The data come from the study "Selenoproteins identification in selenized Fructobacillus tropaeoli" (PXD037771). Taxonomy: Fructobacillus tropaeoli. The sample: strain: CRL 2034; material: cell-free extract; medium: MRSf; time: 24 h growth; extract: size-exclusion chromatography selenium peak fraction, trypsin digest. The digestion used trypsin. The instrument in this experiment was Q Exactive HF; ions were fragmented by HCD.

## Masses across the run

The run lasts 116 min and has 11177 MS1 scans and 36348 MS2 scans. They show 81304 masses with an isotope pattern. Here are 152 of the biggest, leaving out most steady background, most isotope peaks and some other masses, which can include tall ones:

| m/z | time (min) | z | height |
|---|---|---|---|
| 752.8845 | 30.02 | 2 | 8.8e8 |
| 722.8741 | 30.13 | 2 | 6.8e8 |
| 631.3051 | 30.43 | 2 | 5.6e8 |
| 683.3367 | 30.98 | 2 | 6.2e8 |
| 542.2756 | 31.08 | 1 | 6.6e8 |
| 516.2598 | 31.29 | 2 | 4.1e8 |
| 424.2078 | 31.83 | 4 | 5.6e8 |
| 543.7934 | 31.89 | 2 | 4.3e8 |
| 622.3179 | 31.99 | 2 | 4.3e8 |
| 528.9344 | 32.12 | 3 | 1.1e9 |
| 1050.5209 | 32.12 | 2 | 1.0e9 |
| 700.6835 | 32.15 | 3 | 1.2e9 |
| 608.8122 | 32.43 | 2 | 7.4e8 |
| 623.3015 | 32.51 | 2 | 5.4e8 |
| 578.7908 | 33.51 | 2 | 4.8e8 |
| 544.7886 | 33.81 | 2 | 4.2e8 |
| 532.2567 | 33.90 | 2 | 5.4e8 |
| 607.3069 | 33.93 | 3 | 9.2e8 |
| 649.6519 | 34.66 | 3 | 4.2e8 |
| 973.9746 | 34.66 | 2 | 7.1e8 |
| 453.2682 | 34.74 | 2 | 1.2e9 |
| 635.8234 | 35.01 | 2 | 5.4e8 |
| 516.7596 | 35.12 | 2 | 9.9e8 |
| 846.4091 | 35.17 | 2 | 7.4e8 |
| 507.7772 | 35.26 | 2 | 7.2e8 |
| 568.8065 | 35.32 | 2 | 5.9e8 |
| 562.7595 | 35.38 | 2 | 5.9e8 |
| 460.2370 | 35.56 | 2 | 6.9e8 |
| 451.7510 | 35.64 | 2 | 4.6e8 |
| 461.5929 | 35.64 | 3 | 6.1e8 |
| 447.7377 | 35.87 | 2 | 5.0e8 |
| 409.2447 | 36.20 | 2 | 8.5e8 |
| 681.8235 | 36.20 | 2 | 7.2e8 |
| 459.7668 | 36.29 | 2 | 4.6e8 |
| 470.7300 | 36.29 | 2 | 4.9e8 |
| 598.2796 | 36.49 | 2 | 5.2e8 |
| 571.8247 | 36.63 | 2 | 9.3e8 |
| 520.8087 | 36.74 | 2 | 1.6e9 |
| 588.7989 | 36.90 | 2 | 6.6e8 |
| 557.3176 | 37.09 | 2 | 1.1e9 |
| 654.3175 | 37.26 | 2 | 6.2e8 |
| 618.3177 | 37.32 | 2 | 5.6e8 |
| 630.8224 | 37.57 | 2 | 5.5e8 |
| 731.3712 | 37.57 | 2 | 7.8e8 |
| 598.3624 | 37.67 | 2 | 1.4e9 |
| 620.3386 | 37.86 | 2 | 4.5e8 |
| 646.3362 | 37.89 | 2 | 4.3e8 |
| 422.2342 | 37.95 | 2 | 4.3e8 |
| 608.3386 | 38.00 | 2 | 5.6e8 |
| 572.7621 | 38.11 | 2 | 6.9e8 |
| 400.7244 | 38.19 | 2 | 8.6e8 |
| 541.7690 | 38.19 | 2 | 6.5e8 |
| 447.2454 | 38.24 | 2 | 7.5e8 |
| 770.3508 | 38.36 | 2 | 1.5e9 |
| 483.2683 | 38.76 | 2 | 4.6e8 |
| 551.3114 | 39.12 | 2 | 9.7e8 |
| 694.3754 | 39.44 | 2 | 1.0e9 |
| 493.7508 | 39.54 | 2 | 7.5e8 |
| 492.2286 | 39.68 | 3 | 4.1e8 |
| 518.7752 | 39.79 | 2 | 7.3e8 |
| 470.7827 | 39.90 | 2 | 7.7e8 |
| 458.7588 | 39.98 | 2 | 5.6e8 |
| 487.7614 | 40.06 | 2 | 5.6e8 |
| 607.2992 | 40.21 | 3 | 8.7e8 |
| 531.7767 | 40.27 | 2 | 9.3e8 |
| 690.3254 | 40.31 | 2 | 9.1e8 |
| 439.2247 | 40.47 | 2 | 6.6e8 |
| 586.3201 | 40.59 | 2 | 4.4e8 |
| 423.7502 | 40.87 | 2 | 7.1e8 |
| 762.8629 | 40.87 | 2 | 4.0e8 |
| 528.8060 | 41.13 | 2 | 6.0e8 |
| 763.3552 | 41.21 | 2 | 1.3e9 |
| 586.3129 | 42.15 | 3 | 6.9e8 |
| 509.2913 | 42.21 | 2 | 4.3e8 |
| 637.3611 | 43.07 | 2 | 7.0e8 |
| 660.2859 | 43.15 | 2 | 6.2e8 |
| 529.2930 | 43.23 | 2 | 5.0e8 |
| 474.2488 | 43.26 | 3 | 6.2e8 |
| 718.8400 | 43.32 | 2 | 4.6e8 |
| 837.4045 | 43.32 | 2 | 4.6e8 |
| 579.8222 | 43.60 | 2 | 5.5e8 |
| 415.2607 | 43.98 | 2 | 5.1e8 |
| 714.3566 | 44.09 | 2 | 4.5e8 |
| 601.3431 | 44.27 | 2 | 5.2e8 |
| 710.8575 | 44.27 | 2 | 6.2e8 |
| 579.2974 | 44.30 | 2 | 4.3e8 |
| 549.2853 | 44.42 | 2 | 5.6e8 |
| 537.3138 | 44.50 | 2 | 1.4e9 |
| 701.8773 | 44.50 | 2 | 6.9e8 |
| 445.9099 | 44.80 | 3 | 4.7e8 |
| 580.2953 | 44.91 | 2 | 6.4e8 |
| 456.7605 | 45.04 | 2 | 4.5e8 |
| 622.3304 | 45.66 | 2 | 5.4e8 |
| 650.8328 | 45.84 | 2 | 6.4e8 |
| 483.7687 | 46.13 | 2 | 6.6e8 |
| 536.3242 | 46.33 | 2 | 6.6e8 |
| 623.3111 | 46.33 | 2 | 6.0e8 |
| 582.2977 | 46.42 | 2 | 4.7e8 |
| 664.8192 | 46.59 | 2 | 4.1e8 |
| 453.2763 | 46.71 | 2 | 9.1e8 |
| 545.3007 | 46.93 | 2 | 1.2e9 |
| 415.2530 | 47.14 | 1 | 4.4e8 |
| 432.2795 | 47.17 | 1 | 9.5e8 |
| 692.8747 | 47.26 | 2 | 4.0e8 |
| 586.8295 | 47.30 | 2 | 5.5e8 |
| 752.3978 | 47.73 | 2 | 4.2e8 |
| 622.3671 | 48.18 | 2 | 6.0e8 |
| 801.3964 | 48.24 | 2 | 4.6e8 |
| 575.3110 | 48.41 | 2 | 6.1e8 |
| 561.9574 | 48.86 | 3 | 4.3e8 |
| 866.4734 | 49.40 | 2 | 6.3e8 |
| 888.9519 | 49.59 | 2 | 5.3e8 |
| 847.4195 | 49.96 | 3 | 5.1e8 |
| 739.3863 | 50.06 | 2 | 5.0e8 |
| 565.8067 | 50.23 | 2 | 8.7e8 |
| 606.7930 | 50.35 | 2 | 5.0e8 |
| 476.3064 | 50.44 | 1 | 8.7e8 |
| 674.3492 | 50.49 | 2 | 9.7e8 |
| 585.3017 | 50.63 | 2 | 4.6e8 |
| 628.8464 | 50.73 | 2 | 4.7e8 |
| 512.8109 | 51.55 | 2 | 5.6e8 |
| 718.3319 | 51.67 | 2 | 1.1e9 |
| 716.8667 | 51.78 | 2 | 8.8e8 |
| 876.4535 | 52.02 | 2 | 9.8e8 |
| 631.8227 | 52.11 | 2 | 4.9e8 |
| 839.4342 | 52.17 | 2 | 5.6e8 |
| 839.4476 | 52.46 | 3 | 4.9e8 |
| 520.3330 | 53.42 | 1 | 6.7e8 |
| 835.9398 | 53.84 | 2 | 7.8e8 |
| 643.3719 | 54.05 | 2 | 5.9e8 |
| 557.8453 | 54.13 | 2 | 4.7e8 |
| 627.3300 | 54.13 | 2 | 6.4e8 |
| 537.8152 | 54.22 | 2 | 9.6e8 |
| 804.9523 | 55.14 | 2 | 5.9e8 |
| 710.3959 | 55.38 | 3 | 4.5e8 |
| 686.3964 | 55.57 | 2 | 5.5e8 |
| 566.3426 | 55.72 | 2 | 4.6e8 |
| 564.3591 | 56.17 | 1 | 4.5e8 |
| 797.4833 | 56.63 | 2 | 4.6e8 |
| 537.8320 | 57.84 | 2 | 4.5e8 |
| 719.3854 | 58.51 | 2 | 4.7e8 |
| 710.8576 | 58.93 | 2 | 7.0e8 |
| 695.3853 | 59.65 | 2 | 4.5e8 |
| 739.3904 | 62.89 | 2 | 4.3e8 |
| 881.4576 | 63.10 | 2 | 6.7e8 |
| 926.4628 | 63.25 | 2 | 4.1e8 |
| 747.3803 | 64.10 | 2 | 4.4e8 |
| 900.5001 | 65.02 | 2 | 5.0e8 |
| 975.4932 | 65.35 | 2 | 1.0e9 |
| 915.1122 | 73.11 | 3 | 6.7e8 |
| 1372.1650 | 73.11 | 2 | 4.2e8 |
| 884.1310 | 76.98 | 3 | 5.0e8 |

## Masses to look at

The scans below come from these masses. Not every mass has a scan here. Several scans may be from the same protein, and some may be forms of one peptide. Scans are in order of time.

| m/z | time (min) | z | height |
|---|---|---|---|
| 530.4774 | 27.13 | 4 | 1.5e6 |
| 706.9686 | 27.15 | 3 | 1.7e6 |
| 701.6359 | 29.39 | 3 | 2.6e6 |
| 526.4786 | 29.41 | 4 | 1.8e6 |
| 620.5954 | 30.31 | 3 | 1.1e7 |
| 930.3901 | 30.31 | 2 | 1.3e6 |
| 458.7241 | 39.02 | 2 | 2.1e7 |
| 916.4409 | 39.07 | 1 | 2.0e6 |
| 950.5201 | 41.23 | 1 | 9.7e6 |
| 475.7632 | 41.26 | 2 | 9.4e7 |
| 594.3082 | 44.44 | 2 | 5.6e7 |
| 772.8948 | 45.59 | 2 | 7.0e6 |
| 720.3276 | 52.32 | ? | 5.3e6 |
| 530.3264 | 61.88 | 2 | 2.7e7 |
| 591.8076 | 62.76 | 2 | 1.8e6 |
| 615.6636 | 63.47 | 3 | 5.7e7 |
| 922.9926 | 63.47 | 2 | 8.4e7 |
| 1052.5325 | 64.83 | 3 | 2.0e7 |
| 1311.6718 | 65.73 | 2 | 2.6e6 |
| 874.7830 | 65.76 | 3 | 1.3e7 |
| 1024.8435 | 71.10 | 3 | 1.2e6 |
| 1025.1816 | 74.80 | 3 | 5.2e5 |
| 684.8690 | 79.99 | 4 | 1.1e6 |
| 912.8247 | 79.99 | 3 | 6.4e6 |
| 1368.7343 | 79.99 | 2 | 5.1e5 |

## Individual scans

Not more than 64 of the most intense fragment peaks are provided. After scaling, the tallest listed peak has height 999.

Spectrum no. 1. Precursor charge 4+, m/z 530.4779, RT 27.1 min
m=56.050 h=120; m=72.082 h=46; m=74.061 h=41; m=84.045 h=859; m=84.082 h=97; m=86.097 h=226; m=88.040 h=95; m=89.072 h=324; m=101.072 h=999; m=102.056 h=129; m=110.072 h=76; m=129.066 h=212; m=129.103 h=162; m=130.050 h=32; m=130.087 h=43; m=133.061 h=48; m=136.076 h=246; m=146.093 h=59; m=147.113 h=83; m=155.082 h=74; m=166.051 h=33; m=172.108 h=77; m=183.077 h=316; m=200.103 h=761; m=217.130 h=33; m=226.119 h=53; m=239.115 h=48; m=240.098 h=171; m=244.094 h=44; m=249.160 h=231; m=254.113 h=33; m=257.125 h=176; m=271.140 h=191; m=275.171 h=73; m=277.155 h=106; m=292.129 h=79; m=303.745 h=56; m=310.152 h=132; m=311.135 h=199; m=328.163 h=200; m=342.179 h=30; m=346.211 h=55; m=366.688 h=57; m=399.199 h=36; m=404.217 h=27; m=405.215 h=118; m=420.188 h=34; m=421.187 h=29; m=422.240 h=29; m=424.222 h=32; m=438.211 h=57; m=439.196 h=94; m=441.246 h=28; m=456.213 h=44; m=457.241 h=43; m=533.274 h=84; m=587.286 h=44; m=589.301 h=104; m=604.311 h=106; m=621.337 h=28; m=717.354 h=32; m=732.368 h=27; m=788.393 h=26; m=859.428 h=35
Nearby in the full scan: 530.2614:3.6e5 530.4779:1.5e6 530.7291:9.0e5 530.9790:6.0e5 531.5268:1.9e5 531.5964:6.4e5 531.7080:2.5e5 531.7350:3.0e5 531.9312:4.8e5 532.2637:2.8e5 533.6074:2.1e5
Interpretation: DKDM[+15.9949]TEDQVHDAEDQAQK
Estimated probability: 0.60
Assigned peaks: {"imm(V)": 72.082, "y1++": 74.061, "imm(E-H2O)": 84.045, "imm(K-NH3)": 84.082, "a1+": 88.040, "imm(Q)": 101.072, "imm(E)": 102.056, "imm(H)": 110.072, "y1-H2O+": 129.103, "y1-NH3+": 130.087, "y1+": 147.113, "b2-H2O+": 226.119, "y2+": 275.171, "y3+": 346.211, "y4-NH3+": 457.241, "y5+": 589.301}

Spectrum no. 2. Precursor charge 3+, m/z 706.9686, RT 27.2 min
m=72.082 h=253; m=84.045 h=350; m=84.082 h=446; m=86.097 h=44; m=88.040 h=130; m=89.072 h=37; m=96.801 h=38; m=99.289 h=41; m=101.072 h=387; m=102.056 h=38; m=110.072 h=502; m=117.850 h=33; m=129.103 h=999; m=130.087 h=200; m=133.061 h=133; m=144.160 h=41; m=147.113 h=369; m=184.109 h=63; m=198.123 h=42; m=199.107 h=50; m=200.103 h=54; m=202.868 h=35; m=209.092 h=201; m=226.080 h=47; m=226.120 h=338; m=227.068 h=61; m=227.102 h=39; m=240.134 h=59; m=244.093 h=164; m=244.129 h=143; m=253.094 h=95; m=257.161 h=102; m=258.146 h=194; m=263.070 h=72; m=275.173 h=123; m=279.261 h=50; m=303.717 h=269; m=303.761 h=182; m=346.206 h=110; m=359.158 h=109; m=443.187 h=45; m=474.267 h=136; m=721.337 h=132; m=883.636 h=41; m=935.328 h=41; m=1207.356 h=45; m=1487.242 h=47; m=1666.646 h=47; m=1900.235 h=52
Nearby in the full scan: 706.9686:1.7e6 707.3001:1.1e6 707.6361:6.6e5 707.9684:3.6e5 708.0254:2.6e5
Interpretation: DKDM[+15.9949]TEDQVHDAEDQAQK
Estimated probability: 0.90
Assigned peaks: {"imm(V)": 72.082, "imm(E-H2O)": 84.045, "imm(K-NH3)": 84.082, "a1+": 88.040, "imm(Q)": 101.072, "imm(E)": 102.056, "imm(H)": 110.072, "y1-H2O+": 129.103, "y1-NH3+": 130.087, "y1+": 147.113, "b2-H2O+": 226.120, "b2-NH3+": 227.102, "b2+": 244.129, "y2-H2O+": 257.161, "y2-NH3+": 258.146, "y2+": 275.173, "y3+": 346.206, "b3+": 359.158, "internal DQAQ": 443.187, "y4+": 474.267}

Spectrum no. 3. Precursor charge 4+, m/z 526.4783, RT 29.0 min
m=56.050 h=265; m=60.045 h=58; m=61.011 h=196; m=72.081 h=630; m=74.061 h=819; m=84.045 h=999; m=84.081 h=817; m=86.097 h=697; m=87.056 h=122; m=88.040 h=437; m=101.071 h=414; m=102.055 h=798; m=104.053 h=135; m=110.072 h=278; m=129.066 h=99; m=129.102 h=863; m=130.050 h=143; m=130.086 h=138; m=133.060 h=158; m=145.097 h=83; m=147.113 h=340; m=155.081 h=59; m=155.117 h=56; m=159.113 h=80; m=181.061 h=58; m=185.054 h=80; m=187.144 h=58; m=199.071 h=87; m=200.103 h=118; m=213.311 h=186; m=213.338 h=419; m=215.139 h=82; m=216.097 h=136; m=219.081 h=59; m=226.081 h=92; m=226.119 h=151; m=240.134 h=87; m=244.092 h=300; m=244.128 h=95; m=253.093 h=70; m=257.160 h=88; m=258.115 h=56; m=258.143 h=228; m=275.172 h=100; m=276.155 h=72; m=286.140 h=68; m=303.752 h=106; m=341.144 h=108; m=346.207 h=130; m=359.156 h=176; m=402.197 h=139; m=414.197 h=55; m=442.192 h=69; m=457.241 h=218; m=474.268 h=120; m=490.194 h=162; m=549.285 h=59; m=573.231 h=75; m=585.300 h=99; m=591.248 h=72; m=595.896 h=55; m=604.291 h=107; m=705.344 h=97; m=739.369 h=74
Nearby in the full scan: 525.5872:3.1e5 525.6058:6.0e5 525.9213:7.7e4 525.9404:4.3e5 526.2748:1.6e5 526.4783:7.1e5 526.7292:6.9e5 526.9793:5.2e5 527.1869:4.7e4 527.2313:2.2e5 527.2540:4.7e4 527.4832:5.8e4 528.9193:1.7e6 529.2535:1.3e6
Against scan 2, this peptide measures about 16.00 Da lighter. Shared peaks include scan 2's b2+, b3+, y1+, y2+, y3+ and y4+.
Interpretation: DKDMTEDQVHDAEDQAQK
Estimated probability: 0.90
Assigned peaks: {"imm(V)": 72.081, "y1++": 74.061, "imm(E-H2O)": 84.045, "imm(K-NH3)": 84.081, "a1+": 88.040, "imm(Q)": 101.071, "imm(E)": 102.055, "imm(M)": 104.053, "imm(H)": 110.072, "y1-H2O+": 129.102, "y1-NH3+": 130.086, "y1+": 147.113, "b2-H2O+": 226.119, "b2+": 244.128, "y2-H2O+": 257.160, "y2-NH3+": 258.143, "y2+": 275.172, "y5-H2O++": 286.140, "b3-H2O+": 341.144, "y3+": 346.207, "b3+": 359.156, "y4-NH3+": 457.241, "y4+": 474.268, "b4+": 490.194, "b5-H2O+": 573.231, "b5+": 591.248}

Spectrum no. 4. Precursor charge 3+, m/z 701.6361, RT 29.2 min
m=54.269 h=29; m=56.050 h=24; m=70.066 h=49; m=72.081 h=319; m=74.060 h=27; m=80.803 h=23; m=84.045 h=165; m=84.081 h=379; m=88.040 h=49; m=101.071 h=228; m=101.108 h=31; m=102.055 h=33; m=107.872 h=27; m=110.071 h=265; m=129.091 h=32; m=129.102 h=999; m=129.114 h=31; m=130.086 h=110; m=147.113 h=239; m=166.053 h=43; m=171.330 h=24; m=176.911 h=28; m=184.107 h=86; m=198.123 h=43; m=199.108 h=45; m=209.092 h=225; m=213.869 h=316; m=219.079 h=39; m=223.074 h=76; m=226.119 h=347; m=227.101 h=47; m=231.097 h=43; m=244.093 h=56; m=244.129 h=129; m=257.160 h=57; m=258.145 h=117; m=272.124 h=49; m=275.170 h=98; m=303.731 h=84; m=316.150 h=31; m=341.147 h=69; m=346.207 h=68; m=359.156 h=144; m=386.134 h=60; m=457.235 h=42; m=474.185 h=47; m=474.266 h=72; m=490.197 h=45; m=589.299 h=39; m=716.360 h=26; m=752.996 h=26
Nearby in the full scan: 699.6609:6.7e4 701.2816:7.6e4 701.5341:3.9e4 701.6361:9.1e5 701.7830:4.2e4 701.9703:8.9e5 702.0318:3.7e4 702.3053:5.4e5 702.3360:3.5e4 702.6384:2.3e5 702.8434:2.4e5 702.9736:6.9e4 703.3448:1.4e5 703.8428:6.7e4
The same neutral mass as scan 3, in a different charge state and at about the same time. The peaks in common include that scan's b2+, b3+, b4+, y1+, y1++, y2+, y3+ and y4+.
Interpretation: DKDMTEDQVHDAEDQAQK
Estimated probability: 0.90
Assigned peaks: {"imm(V)": 72.081, "y1++": 74.060, "imm(E-H2O)": 84.045, "imm(K-NH3)": 84.081, "a1+": 88.040, "imm(Q)": 101.071, "imm(K)": 101.108, "imm(E)": 102.055, "imm(H)": 110.071, "y1-H2O+": 129.102, "y1-NH3+": 130.086, "y1+": 147.113, "b2-H2O+": 226.119, "b2-NH3+": 227.101, "b2+": 244.129, "y2-H2O+": 257.160, "y2-NH3+": 258.145, "y2+": 275.170, "b3-H2O+": 341.147, "y3+": 346.207, "b3+": 359.156, "y4-NH3+": 457.235, "internal TEDQ": 474.185, "y4+": 474.266, "b4+": 490.197, "y5+": 589.299}

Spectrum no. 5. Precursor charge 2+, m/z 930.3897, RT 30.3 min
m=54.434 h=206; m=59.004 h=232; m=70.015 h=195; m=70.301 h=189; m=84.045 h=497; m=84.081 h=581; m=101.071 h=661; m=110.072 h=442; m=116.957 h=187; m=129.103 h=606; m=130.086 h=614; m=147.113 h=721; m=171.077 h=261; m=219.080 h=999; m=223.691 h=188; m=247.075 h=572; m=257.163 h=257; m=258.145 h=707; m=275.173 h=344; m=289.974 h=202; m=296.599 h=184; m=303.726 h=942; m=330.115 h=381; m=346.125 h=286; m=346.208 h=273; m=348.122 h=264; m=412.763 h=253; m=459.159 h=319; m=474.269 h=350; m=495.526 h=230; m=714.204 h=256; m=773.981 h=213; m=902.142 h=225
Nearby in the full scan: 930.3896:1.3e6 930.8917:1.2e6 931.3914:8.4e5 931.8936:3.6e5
Against scan 3, the neutral mass is about 243.12 Da lighter. Shared peaks include scan 3's y1+, y2+, y3+ and y4+. Shifted by that mass: that scan's b4+ to 247.075 (b2+ here), b5+ to 348.122 (b3+ here).
Interpretation: DMTEDQVHDAEDQAQK
Estimated probability: 0.90
Assigned peaks: {"imm(E-H2O)": 84.045, "imm(K-NH3)": 84.081, "imm(Q)": 101.071, "imm(H)": 110.072, "y1-H2O+": 129.103, "y1-NH3+": 130.086, "y1+": 147.113, "a2+": 219.080, "b2+": 247.075, "y2-H2O+": 257.163, "y2-NH3+": 258.145, "y2+": 275.173, "b3-H2O+": 330.115, "internal TED": 346.125, "y3+": 346.208, "b3+": 348.122, "b4-H2O+": 459.159, "y4+": 474.269}

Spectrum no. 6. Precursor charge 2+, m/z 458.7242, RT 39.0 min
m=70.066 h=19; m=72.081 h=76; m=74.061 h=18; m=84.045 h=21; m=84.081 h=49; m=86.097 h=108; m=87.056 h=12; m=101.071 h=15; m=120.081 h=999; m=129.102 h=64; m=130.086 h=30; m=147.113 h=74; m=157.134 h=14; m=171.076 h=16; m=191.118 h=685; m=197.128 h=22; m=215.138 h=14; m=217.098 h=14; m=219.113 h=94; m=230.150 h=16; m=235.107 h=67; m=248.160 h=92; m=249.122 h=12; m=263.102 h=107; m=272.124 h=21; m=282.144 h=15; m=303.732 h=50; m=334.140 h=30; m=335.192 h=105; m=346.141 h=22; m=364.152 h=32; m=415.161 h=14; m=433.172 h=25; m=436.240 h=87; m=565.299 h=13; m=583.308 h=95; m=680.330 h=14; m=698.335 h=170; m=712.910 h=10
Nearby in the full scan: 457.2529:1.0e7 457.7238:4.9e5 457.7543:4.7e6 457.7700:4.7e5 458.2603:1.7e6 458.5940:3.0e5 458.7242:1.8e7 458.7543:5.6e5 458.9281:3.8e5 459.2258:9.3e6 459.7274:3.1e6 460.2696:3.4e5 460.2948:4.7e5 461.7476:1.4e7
Interpretation: AFDFTSTK
Estimated probability: 0.99
Assigned peaks: {"imm(T)": 74.061, "imm(K-NH3)": 84.081, "imm(F)": 120.081, "y1-H2O+": 129.102, "y1-NH3+": 130.086, "y1+": 147.113, "a2+": 191.118, "b2+": 219.113, "y2-H2O+": 230.150, "internal FD-CO": 235.107, "y2+": 248.160, "internal FT": 249.122, "internal FD": 263.102, "b3+": 334.140, "y3+": 335.192, "internal DFT-H2O": 346.141, "internal DFT": 364.152, "y4+": 436.240, "y5-H2O+": 565.299, "y5+": 583.308, "y6-H2O+": 680.330, "y6+": 698.335}

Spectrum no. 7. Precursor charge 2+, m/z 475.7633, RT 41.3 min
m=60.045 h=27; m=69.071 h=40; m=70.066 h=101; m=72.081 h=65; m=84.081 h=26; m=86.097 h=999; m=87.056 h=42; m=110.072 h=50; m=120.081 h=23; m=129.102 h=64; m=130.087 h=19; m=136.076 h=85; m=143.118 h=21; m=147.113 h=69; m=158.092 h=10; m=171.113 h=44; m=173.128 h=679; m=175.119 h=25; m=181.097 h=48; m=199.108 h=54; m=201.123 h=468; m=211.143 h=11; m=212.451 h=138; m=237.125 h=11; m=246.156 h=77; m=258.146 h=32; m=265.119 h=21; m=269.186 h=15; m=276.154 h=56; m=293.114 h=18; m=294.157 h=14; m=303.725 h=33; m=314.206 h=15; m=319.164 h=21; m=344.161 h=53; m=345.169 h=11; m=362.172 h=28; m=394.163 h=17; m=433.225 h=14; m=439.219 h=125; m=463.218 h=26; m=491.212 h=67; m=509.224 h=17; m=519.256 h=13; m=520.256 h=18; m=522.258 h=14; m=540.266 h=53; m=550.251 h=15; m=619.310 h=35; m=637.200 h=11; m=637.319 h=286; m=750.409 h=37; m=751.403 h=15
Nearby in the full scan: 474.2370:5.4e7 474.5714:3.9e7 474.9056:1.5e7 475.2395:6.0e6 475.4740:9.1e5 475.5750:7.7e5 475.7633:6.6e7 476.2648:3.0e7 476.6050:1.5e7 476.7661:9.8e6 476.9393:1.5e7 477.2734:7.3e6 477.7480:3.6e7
Interpretation: SLIPTYEK
Estimated probability: 0.99
Assigned peaks: {"a1+": 60.045, "imm(P)": 70.066, "imm(K-NH3)": 84.081, "imm(L/I)": 86.097, "y1-H2O+": 129.102, "y1-NH3+": 130.087, "imm(Y)": 136.076, "y1+": 147.113, "internal PT-CO": 171.113, "a2+": 173.128, "internal PT-H2O": 181.097, "internal PT": 199.108, "b2+": 201.123, "internal IP": 211.143, "internal TY-CO": 237.125, "y2-H2O+": 258.146, "internal TY": 265.119, "y2+": 276.154, "internal YE": 293.114, "b3+": 314.206, "y5++": 319.164, "internal PTY-H2O": 344.161, "internal PTY": 362.172, "internal TYE": 394.163, "y3+": 439.219, "internal PTYE": 491.212, "y4-H2O+": 522.258, "y4+": 540.266, "y5-H2O+": 619.310, "y5+": 637.319, "y6+": 750.409}

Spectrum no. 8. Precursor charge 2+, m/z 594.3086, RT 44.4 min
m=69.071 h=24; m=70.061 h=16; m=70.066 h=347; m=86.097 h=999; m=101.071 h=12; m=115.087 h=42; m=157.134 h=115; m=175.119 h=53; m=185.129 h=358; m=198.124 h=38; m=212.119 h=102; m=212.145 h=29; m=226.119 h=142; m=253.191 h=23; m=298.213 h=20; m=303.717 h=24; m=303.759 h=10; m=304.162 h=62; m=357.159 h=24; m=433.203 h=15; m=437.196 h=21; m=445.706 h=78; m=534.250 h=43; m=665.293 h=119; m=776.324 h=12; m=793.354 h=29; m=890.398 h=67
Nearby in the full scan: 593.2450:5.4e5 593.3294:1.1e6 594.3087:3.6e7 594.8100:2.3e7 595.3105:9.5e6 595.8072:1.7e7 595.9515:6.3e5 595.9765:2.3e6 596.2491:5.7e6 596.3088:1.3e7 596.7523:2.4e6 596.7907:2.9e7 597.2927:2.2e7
Interpretation: LAIPQMTEER
Estimated probability: 0.99
Assigned peaks: {"imm(P)": 70.066, "imm(L/I)": 86.097, "imm(Q)": 101.071, "a2+": 157.134, "y1+": 175.119, "b2+": 185.129, "internal PQ-CO": 198.124, "internal PQ": 226.119, "b3+": 298.213, "y2+": 304.162, "internal PQM": 357.159, "y3+": 433.203, "y7-NH3++": 437.196, "y7++": 445.706, "y4+": 534.250, "y5+": 665.293, "y6-NH3+": 776.324, "y6+": 793.354, "y7+": 890.398}

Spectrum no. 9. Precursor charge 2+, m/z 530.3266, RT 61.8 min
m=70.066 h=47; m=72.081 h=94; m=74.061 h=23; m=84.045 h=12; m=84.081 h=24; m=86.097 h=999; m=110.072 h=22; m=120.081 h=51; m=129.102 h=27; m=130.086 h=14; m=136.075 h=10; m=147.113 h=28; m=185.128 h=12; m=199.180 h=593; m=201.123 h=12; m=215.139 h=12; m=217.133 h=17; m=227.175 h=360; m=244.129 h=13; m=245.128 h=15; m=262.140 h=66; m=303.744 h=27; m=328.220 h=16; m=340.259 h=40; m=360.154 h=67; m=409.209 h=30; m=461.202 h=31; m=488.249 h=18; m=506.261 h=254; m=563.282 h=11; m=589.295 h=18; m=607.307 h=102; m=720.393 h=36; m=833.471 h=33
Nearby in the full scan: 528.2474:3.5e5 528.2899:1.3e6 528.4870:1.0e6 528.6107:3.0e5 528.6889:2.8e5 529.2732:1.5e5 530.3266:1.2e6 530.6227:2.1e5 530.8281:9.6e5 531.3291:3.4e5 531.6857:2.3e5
Interpretation: LLLITPFDK
Estimated probability: 0.99
Assigned peaks: {"imm(P)": 70.066, "imm(T)": 74.061, "imm(K-NH3)": 84.081, "imm(L/I)": 86.097, "imm(F)": 120.081, "y1-H2O+": 129.102, "y1-NH3+": 130.086, "y1+": 147.113, "a2+": 199.180, "internal IT": 215.139, "internal PF-CO": 217.133, "b2+": 227.175, "y2-H2O+": 244.129, "internal PF": 245.128, "y2+": 262.140, "internal LIT": 328.220, "b3+": 340.259, "internal PFD": 360.154, "y3+": 409.209, "internal TPFD": 461.202, "y4-H2O+": 488.249, "y4+": 506.261, "y5-H2O+": 589.295, "y5+": 607.307, "y6+": 720.393, "y7+": 833.471}

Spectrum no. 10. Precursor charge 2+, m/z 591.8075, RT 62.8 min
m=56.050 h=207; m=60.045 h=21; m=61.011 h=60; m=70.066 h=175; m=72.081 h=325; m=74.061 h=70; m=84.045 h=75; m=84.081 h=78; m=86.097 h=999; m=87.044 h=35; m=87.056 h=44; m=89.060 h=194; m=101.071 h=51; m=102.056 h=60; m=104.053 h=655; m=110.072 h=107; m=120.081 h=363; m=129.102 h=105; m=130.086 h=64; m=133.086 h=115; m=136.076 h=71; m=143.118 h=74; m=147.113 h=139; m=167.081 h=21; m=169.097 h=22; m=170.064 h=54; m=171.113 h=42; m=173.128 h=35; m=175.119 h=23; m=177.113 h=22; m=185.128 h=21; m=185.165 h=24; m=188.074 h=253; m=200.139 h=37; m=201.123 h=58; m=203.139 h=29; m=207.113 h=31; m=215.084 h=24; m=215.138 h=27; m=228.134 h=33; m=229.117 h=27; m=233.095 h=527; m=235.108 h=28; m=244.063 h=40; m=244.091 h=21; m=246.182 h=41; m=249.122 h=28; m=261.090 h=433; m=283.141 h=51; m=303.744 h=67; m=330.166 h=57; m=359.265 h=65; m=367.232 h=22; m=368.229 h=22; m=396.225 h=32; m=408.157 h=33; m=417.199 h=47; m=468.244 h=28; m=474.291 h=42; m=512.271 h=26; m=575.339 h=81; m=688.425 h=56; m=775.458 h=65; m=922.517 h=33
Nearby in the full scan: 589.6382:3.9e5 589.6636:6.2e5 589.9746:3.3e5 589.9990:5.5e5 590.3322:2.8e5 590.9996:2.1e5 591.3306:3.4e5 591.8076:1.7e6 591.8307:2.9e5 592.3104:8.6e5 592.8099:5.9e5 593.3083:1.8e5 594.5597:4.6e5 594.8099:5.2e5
Interpretation: MEFSLTDLVK
Estimated probability: 0.99
Assigned peaks: {"imm(S)": 60.045, "imm(V)": 72.081, "imm(T)": 74.061, "imm(E-H2O)": 84.045, "imm(K-NH3)": 84.081, "imm(L/I)": 86.097, "imm(E)": 102.056, "imm(M)": 104.053, "imm(F)": 120.081, "y1-H2O+": 129.102, "y1-NH3+": 130.086, "y1+": 147.113, "internal SL-CO": 173.128, "internal SL": 201.123, "internal FS-CO": 207.113, "internal LT": 215.138, "internal DL": 229.117, "a2+": 233.095, "internal FS": 235.108, "y2+": 246.182, "b2+": 261.090, "internal LTD": 330.166, "y3+": 359.265, "b3+": 408.157, "internal SLTD": 417.199, "y4+": 474.291, "y5+": 575.339, "y6+": 688.425, "y7+": 775.458, "y8+": 922.517}

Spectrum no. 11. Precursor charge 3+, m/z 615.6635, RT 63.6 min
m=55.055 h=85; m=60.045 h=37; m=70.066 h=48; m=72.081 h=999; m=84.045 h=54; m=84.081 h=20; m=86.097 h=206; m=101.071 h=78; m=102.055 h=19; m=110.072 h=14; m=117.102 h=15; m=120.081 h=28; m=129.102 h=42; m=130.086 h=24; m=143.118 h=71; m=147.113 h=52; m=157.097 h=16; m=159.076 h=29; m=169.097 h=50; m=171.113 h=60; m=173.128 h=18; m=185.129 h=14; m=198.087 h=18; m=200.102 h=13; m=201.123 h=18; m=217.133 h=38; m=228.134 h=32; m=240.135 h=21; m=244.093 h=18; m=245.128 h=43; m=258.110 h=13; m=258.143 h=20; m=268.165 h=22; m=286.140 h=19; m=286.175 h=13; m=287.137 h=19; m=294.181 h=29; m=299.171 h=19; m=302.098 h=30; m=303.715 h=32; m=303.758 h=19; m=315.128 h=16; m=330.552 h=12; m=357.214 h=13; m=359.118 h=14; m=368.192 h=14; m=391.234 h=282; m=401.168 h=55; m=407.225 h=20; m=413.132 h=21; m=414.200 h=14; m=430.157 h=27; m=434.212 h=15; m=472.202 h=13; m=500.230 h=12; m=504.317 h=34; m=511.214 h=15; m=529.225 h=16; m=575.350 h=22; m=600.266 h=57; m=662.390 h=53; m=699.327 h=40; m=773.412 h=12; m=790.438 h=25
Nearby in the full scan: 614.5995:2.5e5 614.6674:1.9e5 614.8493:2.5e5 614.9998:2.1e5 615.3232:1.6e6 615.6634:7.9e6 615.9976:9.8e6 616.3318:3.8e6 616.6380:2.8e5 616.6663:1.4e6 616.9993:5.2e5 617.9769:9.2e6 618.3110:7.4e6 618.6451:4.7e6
Interpretation: VAQDDAVVSAVQSALPFK
Estimated probability: 0.99
Assigned peaks: {"imm(S)": 60.045, "imm(P)": 70.066, "imm(V)": 72.081, "imm(Q-NH3)": 84.045, "imm(K-NH3)": 84.081, "imm(L/I)": 86.097, "imm(Q)": 101.071, "imm(F)": 120.081, "y1-H2O+": 129.102, "y1-NH3+": 130.086, "a2+": 143.118, "y1+": 147.113, "internal SA": 159.076, "b2+": 171.113, "internal AL": 185.129, "internal AQ": 200.102, "internal PF-CO": 217.133, "internal VQ": 228.134, "internal VSA-H2O": 240.135, "internal QD": 244.093, "internal PF": 245.128, "internal VSA": 258.143, "internal VVS-H2O": 268.165, "internal DAV": 286.140, "internal VVS": 286.175, "internal QSA": 287.137, "y2+": 294.181, "b3+": 299.171, "internal DDA": 302.098, "internal AQD": 315.128, "internal AVVS": 357.214, "internal QDD": 359.118, "y3+": 391.234, "internal DDAV": 401.168, "b4+": 414.200, "internal AQDD": 430.157, "y4+": 504.317, "b5-H2O+": 511.214, "b5+": 529.225, "y5+": 575.350, "b6+": 600.266, "y6+": 662.390, "b7+": 699.327, "y7-NH3+": 773.412, "y7+": 790.438}

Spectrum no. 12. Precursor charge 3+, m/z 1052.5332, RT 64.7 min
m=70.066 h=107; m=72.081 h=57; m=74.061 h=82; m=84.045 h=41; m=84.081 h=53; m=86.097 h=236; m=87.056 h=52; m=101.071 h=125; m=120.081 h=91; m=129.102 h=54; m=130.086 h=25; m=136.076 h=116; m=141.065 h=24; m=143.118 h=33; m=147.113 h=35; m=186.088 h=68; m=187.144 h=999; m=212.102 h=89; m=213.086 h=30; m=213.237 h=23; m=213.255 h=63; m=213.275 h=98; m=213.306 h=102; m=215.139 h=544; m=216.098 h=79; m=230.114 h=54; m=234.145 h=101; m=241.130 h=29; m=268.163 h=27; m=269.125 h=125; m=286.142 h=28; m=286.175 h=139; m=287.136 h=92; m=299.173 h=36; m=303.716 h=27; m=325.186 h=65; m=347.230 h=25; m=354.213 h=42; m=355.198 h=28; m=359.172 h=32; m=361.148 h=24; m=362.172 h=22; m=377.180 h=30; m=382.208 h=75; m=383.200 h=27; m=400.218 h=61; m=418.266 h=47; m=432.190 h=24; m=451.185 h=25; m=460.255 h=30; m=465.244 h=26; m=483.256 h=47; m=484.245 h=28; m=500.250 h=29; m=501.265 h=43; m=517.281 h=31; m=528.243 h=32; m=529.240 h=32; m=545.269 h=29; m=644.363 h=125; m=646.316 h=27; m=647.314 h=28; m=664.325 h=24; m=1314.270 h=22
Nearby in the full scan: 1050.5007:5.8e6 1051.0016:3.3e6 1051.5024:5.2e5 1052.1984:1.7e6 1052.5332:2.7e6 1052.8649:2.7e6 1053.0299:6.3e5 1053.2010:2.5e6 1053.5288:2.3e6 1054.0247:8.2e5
Interpretation: TLANTYADVFTQIGPNLYPDMGKPEALSK at M+1
Estimated probability: 0.90
Assigned peaks: {"imm(P)": 70.066, "imm(V)": 72.081, "y1++": 74.061, "imm(E-H2O)": 84.045, "imm(K-NH3)": 84.081, "imm(L/I)": 86.097, "imm(N)": 87.056, "imm(Q)": 101.071, "imm(F)": 120.081, "y1-H2O+": 129.102, "y1-NH3+": 130.086, "imm(Y)": 136.076, "y1+": 147.113, "internal AN": 186.088, "a2+": 187.144, "internal PN": 212.102, "internal PD": 213.086, "b2+": 215.139, "internal NT": 216.098, "internal TQ": 230.114, "y2+": 234.145, "b3-H2O+": 268.163, "internal GPN": 269.125, "internal ADV": 286.142, "b3+": 286.175, "internal ANT": 287.136, "internal LAN": 299.173, "internal PNL": 325.186, "y3+": 347.230, "internal KPE": 355.198, "internal FTQ-H2O": 359.172, "internal DVF": 362.172, "internal FTQ": 377.180, "b4-H2O+": 382.208, "b4-NH3+": 383.200, "b4+": 400.218, "y4+": 418.266, "internal DMGK": 432.190, "internal TYAD": 451.185, "b5-H2O+": 483.256, "b5-NH3+": 484.245, "b5+": 501.265, "internal PDMGK": 529.240, "y6+": 644.363, "b6-H2O+": 646.316, "b6-NH3+": 647.314, "b6+": 664.325}

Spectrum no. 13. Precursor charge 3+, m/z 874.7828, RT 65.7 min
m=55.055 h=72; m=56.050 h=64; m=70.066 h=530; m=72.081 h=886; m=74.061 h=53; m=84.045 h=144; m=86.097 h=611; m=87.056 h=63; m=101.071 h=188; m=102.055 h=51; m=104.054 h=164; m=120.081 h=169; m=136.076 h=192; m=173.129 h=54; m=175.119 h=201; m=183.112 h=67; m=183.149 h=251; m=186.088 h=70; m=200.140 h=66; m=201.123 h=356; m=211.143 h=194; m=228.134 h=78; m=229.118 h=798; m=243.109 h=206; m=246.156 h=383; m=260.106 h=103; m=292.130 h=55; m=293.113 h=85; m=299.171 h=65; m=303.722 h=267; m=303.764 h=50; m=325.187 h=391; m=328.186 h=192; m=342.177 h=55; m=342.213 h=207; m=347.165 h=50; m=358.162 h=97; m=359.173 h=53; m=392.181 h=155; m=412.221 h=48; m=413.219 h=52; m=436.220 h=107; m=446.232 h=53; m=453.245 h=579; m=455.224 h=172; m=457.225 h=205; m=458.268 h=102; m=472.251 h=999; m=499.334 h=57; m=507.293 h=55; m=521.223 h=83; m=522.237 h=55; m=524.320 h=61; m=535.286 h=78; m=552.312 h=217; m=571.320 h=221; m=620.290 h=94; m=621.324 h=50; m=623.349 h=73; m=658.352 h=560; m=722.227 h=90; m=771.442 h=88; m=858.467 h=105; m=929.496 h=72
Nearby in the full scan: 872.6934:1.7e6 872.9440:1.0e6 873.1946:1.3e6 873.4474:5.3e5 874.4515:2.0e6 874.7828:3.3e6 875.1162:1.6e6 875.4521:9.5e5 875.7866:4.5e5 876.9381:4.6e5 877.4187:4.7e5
Interpretation: VEVEYYGAMVPLNQVASISVPEAR at M+1
Estimated probability: 0.98
Assigned peaks: {"imm(P)": 70.066, "imm(V)": 72.081, "imm(E-H2O)": 84.045, "imm(L/I)": 86.097, "imm(N)": 87.056, "imm(Q)": 101.071, "imm(E)": 102.055, "imm(M)": 104.054, "imm(Y)": 136.076, "y1+": 175.119, "internal PL-CO": 183.149, "internal LN-CO": 200.140, "a2+": 201.123, "internal PL": 211.143, "internal LN": 228.134, "b2+": 229.118, "internal NQ": 243.109, "y2+": 246.156, "internal GAM": 260.106, "internal YGA": 292.130, "internal EY": 293.113, "internal QVA": 299.171, "internal PLN": 325.187, "b3+": 328.186, "internal NQV": 342.177, "internal EVE": 358.162, "internal GAMV": 359.173, "internal VEY": 392.181, "internal PLNQ": 453.245, "y4-NH3+": 455.224, "b4+": 457.225, "y4+": 472.251, "internal EVEY": 521.223, "internal PLNQV": 552.312, "y5+": 571.320, "b5+": 620.290, "internal PLNQVA": 623.349, "y6+": 658.352, "y7+": 771.442, "y8+": 858.467, "y9+": 929.496}

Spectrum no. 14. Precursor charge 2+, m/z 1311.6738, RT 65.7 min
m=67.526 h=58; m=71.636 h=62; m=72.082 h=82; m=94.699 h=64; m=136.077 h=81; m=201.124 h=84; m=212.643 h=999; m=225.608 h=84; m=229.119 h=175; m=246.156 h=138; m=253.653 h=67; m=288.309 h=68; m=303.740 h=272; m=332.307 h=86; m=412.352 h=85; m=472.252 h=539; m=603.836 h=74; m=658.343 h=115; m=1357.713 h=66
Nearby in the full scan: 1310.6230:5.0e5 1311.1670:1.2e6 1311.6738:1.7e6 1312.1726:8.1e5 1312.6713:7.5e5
Interpretation: VEVEYYGAMVPLNQVASISVPEAR at M+1
Estimated probability: 0.60
Assigned peaks: {"imm(V)": 72.082, "imm(Y)": 136.077, "a2+": 201.124, "b2+": 229.119, "y2+": 246.156, "y4+": 472.252, "y6+": 658.343}

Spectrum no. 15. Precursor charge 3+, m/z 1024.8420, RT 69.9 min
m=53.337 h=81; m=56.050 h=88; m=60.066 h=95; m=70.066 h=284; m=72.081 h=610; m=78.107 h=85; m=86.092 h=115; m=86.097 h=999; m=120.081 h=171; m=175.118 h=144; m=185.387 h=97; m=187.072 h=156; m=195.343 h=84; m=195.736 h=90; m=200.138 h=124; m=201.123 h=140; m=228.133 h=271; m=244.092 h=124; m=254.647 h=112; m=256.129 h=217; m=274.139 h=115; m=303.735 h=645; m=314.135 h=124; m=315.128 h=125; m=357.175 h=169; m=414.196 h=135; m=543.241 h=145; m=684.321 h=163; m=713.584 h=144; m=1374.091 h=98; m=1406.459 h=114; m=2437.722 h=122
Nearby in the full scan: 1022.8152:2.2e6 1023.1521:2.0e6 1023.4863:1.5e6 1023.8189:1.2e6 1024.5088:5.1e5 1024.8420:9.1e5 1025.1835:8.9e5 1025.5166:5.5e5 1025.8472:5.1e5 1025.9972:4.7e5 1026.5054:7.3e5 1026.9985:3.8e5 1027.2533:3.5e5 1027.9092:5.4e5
Interpretation: ADINEAVTVQSPTDTLALTFQATGSTTYR at M+1
Estimated probability: 0.50
Other candidates: ADINEAVTVQSPTDTLALTFQ[+0.9840]ATGSTTYR (0.05); ADINEAVTVQ[+0.9840]SPTDTLALTFQATGSTTYR (0.05)
Either deamidation, or the instrument picked a heavier isotope.
Assigned peaks, assuming the first: {"imm(P)": 70.066, "imm(V)": 72.081, "imm(L/I)": 86.097, "imm(F)": 120.081, "y1+": 175.118, "b2+": 187.072, "internal IN-CO": 200.138, "internal VT": 201.123, "internal IN": 228.133, "internal NE": 244.092, "internal PTD": 314.135, "internal NEA": 315.128, "internal INE": 357.175, "b4+": 414.196, "b5+": 543.241, "y6+": 684.321}

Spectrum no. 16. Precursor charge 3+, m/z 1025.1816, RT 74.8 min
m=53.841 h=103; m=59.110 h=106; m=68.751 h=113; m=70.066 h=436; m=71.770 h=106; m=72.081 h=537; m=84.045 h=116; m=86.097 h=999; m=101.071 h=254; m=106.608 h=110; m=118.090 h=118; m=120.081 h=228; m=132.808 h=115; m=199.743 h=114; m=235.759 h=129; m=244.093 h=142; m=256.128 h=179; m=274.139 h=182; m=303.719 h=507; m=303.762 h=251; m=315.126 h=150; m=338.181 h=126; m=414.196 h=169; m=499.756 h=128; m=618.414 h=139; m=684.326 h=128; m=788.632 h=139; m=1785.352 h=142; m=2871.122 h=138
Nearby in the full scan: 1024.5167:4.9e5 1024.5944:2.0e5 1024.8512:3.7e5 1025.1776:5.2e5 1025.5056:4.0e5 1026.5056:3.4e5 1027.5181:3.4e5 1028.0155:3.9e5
Interpretation: ADINEAVTVQSPTDTLALTFQATGSTTYR at M+2
Estimated probability: 0.45
Assigned peaks: {"imm(P)": 70.066, "imm(V)": 72.081, "imm(E-H2O)": 84.045, "imm(L/I)": 86.097, "imm(Q)": 101.071, "imm(F)": 120.081, "internal NE": 244.093, "y2+": 338.181, "b4+": 414.196, "y6+": 684.326}

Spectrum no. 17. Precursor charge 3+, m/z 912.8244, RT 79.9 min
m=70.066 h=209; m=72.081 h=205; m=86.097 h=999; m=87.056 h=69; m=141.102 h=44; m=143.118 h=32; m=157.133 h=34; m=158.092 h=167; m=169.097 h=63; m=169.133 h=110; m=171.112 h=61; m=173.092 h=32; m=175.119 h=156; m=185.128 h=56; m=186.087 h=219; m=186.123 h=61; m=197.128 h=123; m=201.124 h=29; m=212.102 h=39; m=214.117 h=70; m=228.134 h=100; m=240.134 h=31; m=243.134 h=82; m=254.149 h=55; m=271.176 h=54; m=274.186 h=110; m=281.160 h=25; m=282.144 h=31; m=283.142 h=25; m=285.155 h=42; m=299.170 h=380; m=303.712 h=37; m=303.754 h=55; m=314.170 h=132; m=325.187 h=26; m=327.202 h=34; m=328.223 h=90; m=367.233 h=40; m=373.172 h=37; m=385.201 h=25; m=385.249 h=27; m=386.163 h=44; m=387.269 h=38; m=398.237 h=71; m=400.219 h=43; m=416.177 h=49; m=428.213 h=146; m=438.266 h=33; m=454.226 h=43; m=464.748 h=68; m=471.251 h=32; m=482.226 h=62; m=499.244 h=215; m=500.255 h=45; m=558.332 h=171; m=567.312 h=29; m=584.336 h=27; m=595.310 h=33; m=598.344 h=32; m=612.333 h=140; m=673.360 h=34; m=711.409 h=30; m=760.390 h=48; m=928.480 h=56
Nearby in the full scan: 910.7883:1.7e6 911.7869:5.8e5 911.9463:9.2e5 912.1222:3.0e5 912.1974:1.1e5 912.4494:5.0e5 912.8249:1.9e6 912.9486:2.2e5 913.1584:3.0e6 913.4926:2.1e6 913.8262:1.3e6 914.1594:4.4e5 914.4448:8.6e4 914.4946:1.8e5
Interpretation: NALEAIVTAINVSDLGLNPASDGNIVR
Estimated probability: 0.99
Assigned peaks: {"imm(P)": 70.066, "imm(V)": 72.081, "imm(L/I)": 86.097, "a1+": 87.056, "internal PA-CO": 141.102, "internal LG-CO": 143.118, "internal AL-CO": 157.133, "a2+": 158.092, "internal PA": 169.097, "internal LG": 171.112, "internal TA": 173.092, "y1+": 175.119, "internal AL": 185.128, "b2+": 186.087, "internal NV-CO": 186.123, "internal VT": 201.124, "internal NP": 212.102, "internal NV": 214.117, "internal IN": 228.134, "internal LE": 243.134, "a3+": 271.176, "y2+": 274.186, "b3-H2O+": 281.160, "b3-NH3+": 282.144, "internal GLN": 285.155, "b3+": 299.170, "internal ALE": 314.170, "internal LNP": 325.187, "internal INV": 327.202, "internal SDLG": 373.172, "y3+": 387.269, "internal AINV": 398.237, "a4+": 400.219, "internal NVSD": 416.177, "b4+": 428.213, "y9++": 464.748, "a5+": 471.251, "b5-NH3+": 482.226, "b5+": 499.244, "y5+": 558.332, "a6+": 584.336, "b6-NH3+": 595.310, "b6+": 612.333, "y6+": 673.360, "b7+": 711.409, "y7+": 760.390, "y9+": 928.480}

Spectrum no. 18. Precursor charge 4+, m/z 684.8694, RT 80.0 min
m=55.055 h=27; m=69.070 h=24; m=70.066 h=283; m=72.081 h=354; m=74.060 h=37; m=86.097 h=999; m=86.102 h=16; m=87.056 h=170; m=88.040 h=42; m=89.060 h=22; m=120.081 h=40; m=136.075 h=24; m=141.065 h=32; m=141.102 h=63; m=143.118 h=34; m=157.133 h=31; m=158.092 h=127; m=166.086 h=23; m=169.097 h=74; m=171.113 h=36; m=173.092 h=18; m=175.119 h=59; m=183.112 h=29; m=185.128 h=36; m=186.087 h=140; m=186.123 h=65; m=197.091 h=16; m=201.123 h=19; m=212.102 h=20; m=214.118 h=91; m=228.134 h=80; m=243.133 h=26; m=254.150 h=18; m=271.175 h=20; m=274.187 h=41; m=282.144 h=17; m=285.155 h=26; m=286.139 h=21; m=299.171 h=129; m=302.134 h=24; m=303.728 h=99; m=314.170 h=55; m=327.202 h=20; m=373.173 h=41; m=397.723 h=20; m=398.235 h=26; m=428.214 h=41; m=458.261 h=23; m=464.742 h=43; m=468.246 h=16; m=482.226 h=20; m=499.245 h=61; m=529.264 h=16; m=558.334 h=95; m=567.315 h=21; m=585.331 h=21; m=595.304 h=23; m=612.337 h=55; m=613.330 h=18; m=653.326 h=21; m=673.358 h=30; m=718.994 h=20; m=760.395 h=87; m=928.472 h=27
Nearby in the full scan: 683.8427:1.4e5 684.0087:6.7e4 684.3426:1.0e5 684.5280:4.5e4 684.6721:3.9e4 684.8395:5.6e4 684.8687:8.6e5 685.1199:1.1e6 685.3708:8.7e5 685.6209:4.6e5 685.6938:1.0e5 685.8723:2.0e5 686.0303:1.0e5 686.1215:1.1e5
The same neutral mass as scan 17, at another charge and at about the same time. The peaks in common include that scan's b6+, y1+, y2+, y5+, y6+, y7+, y9+ and y9++.
Interpretation: NALEAIVTAINVSDLGLNPASDGNIVR
Estimated probability: 0.90
Assigned peaks: {"imm(P)": 70.066, "imm(V)": 72.081, "imm(T)": 74.060, "imm(L/I)": 86.097, "a1+": 87.056, "imm(D)": 88.040, "internal PA-CO": 141.102, "internal LG-CO": 143.118, "internal AL-CO": 157.133, "a2+": 158.092, "internal PA": 169.097, "internal LG": 171.113, "internal TA": 173.092, "y1+": 175.119, "internal VT-H2O": 183.112, "internal AL": 185.128, "b2+": 186.087, "internal NV-CO": 186.123, "internal VT": 201.123, "internal NP": 212.102, "internal NV": 214.118, "internal IN": 228.134, "internal LE": 243.133, "a3+": 271.175, "y2+": 274.187, "b3-NH3+": 282.144, "internal GLN": 285.155, "internal DLG": 286.139, "b3+": 299.171, "internal VSD": 302.134, "internal ALE": 314.170, "internal INV": 327.202, "internal SDLG": 373.173, "b4+": 428.214, "y9++": 464.742, "b5-NH3+": 482.226, "b5+": 499.245, "y5+": 558.334, "b6-NH3+": 595.304, "b6+": 612.337, "y6+": 673.358, "y7+": 760.395, "y9+": 928.472}

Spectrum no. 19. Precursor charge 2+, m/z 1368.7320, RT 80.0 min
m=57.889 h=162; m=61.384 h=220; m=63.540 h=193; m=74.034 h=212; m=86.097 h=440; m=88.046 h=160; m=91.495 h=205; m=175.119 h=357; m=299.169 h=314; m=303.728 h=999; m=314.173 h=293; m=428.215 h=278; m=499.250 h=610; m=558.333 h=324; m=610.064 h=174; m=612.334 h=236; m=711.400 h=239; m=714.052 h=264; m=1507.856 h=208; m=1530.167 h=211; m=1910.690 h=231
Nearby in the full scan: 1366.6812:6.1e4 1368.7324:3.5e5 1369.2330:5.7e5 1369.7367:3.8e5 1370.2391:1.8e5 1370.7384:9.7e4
The same neutral mass as scan 18, at another charge and at about the same time. The peaks in common include scan 18's b3+, b4+, b5+, b6+, y1+ and y5+.
Interpretation: NALEAIVTAINVSDLGLNPASDGNIVR
Estimated probability: 0.90
Assigned peaks: {"imm(L/I)": 86.097, "y1+": 175.119, "b3+": 299.169, "internal ALE": 314.173, "b4+": 428.215, "b5+": 499.250, "y5+": 558.333, "b6+": 612.334, "b7+": 711.400}

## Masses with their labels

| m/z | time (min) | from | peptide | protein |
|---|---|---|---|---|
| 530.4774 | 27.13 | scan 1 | DKDM[+15.9949]TEDQVHDAEDQAQK (uncertain) | frr, if the peptide is right |
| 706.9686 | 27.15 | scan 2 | DKDM[+15.9949]TEDQVHDAEDQAQK | frr |
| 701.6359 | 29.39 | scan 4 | DKDMTEDQVHDAEDQAQK | frr |
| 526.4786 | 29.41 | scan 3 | DKDMTEDQVHDAEDQAQK | frr |
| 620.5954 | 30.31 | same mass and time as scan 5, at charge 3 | DMTEDQVHDAEDQAQK | frr |
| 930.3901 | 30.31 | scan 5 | DMTEDQVHDAEDQAQK | frr |
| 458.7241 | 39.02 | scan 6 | AFDFTSTK | frr |
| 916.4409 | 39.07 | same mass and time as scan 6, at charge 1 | AFDFTSTK | frr |
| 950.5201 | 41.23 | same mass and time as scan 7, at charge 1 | SLIPTYEK | Capsular polysaccharide biosynthesis protein YveK (YveK) (A0ABM9MQW3) |
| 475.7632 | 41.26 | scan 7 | SLIPTYEK | Capsular polysaccharide biosynthesis protein YveK (YveK) (A0ABM9MQW3) |
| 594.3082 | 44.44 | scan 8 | LAIPQMTEER | frr |
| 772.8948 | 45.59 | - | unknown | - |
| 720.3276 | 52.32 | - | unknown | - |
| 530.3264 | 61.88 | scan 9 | LLLITPFDK | frr |
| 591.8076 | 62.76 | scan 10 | MEFSLTDLVK | Capsular polysaccharide biosynthesis protein YveK (YveK) (A0ABM9MQW3) |
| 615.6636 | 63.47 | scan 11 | VAQDDAVVSAVQSALPFK | Capsular polysaccharide biosynthesis protein YveK (YveK) (A0ABM9MQW3) |
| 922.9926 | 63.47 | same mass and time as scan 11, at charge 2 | VAQDDAVVSAVQSALPFK | Capsular polysaccharide biosynthesis protein YveK (YveK) (A0ABM9MQW3) |
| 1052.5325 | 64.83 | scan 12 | TLANTYADVFTQIGPNLYPDMGKPEALSK at M+1 | Capsular polysaccharide biosynthesis protein YveK (YveK) (A0ABM9MQW3) |
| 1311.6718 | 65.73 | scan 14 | VEVEYYGAMVPLNQVASISVPEAR at M+1 (uncertain) | frr, if the peptide is right |
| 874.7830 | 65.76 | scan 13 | VEVEYYGAMVPLNQVASISVPEAR at M+1 | frr |
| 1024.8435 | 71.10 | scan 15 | ADINEAVTVQSPTDTLALTFQATGSTTYR at M+1 (only a guess) | Capsular polysaccharide biosynthesis protein YveK (YveK) (A0ABM9MQW3), if the peptide is right |
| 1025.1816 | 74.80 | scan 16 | ADINEAVTVQSPTDTLALTFQATGSTTYR at M+2 (only a guess) | Capsular polysaccharide biosynthesis protein YveK (YveK) (A0ABM9MQW3), if the peptide is right |
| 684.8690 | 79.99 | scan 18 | NALEAIVTAINVSDLGLNPASDGNIVR | frr |
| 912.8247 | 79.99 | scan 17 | NALEAIVTAINVSDLGLNPASDGNIVR | frr |
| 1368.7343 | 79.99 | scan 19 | NALEAIVTAINVSDLGLNPASDGNIVR | frr |

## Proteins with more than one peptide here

- Scans 2, 3, 4, 5, 6, 8, 9, 13, 17, 18 and 19: 7 peptides of Ribosome-recycling factor (frr, A0A3F3GZI4). These scans cover residues 2-9, 39-108 and 141-158 of its 181 residues. Scans 1 and 14 may belong here too.
- Scans 7, 10, 11 and 12: 4 peptides of Capsular polysaccharide biosynthesis protein YveK (YveK) (R53137_KAKDMLNK_00472, A0ABM9MQW3). These scans cover residues 1-10, 70-95 and 130-158 of its 207 residues. Scans 15 and 16 may belong here too.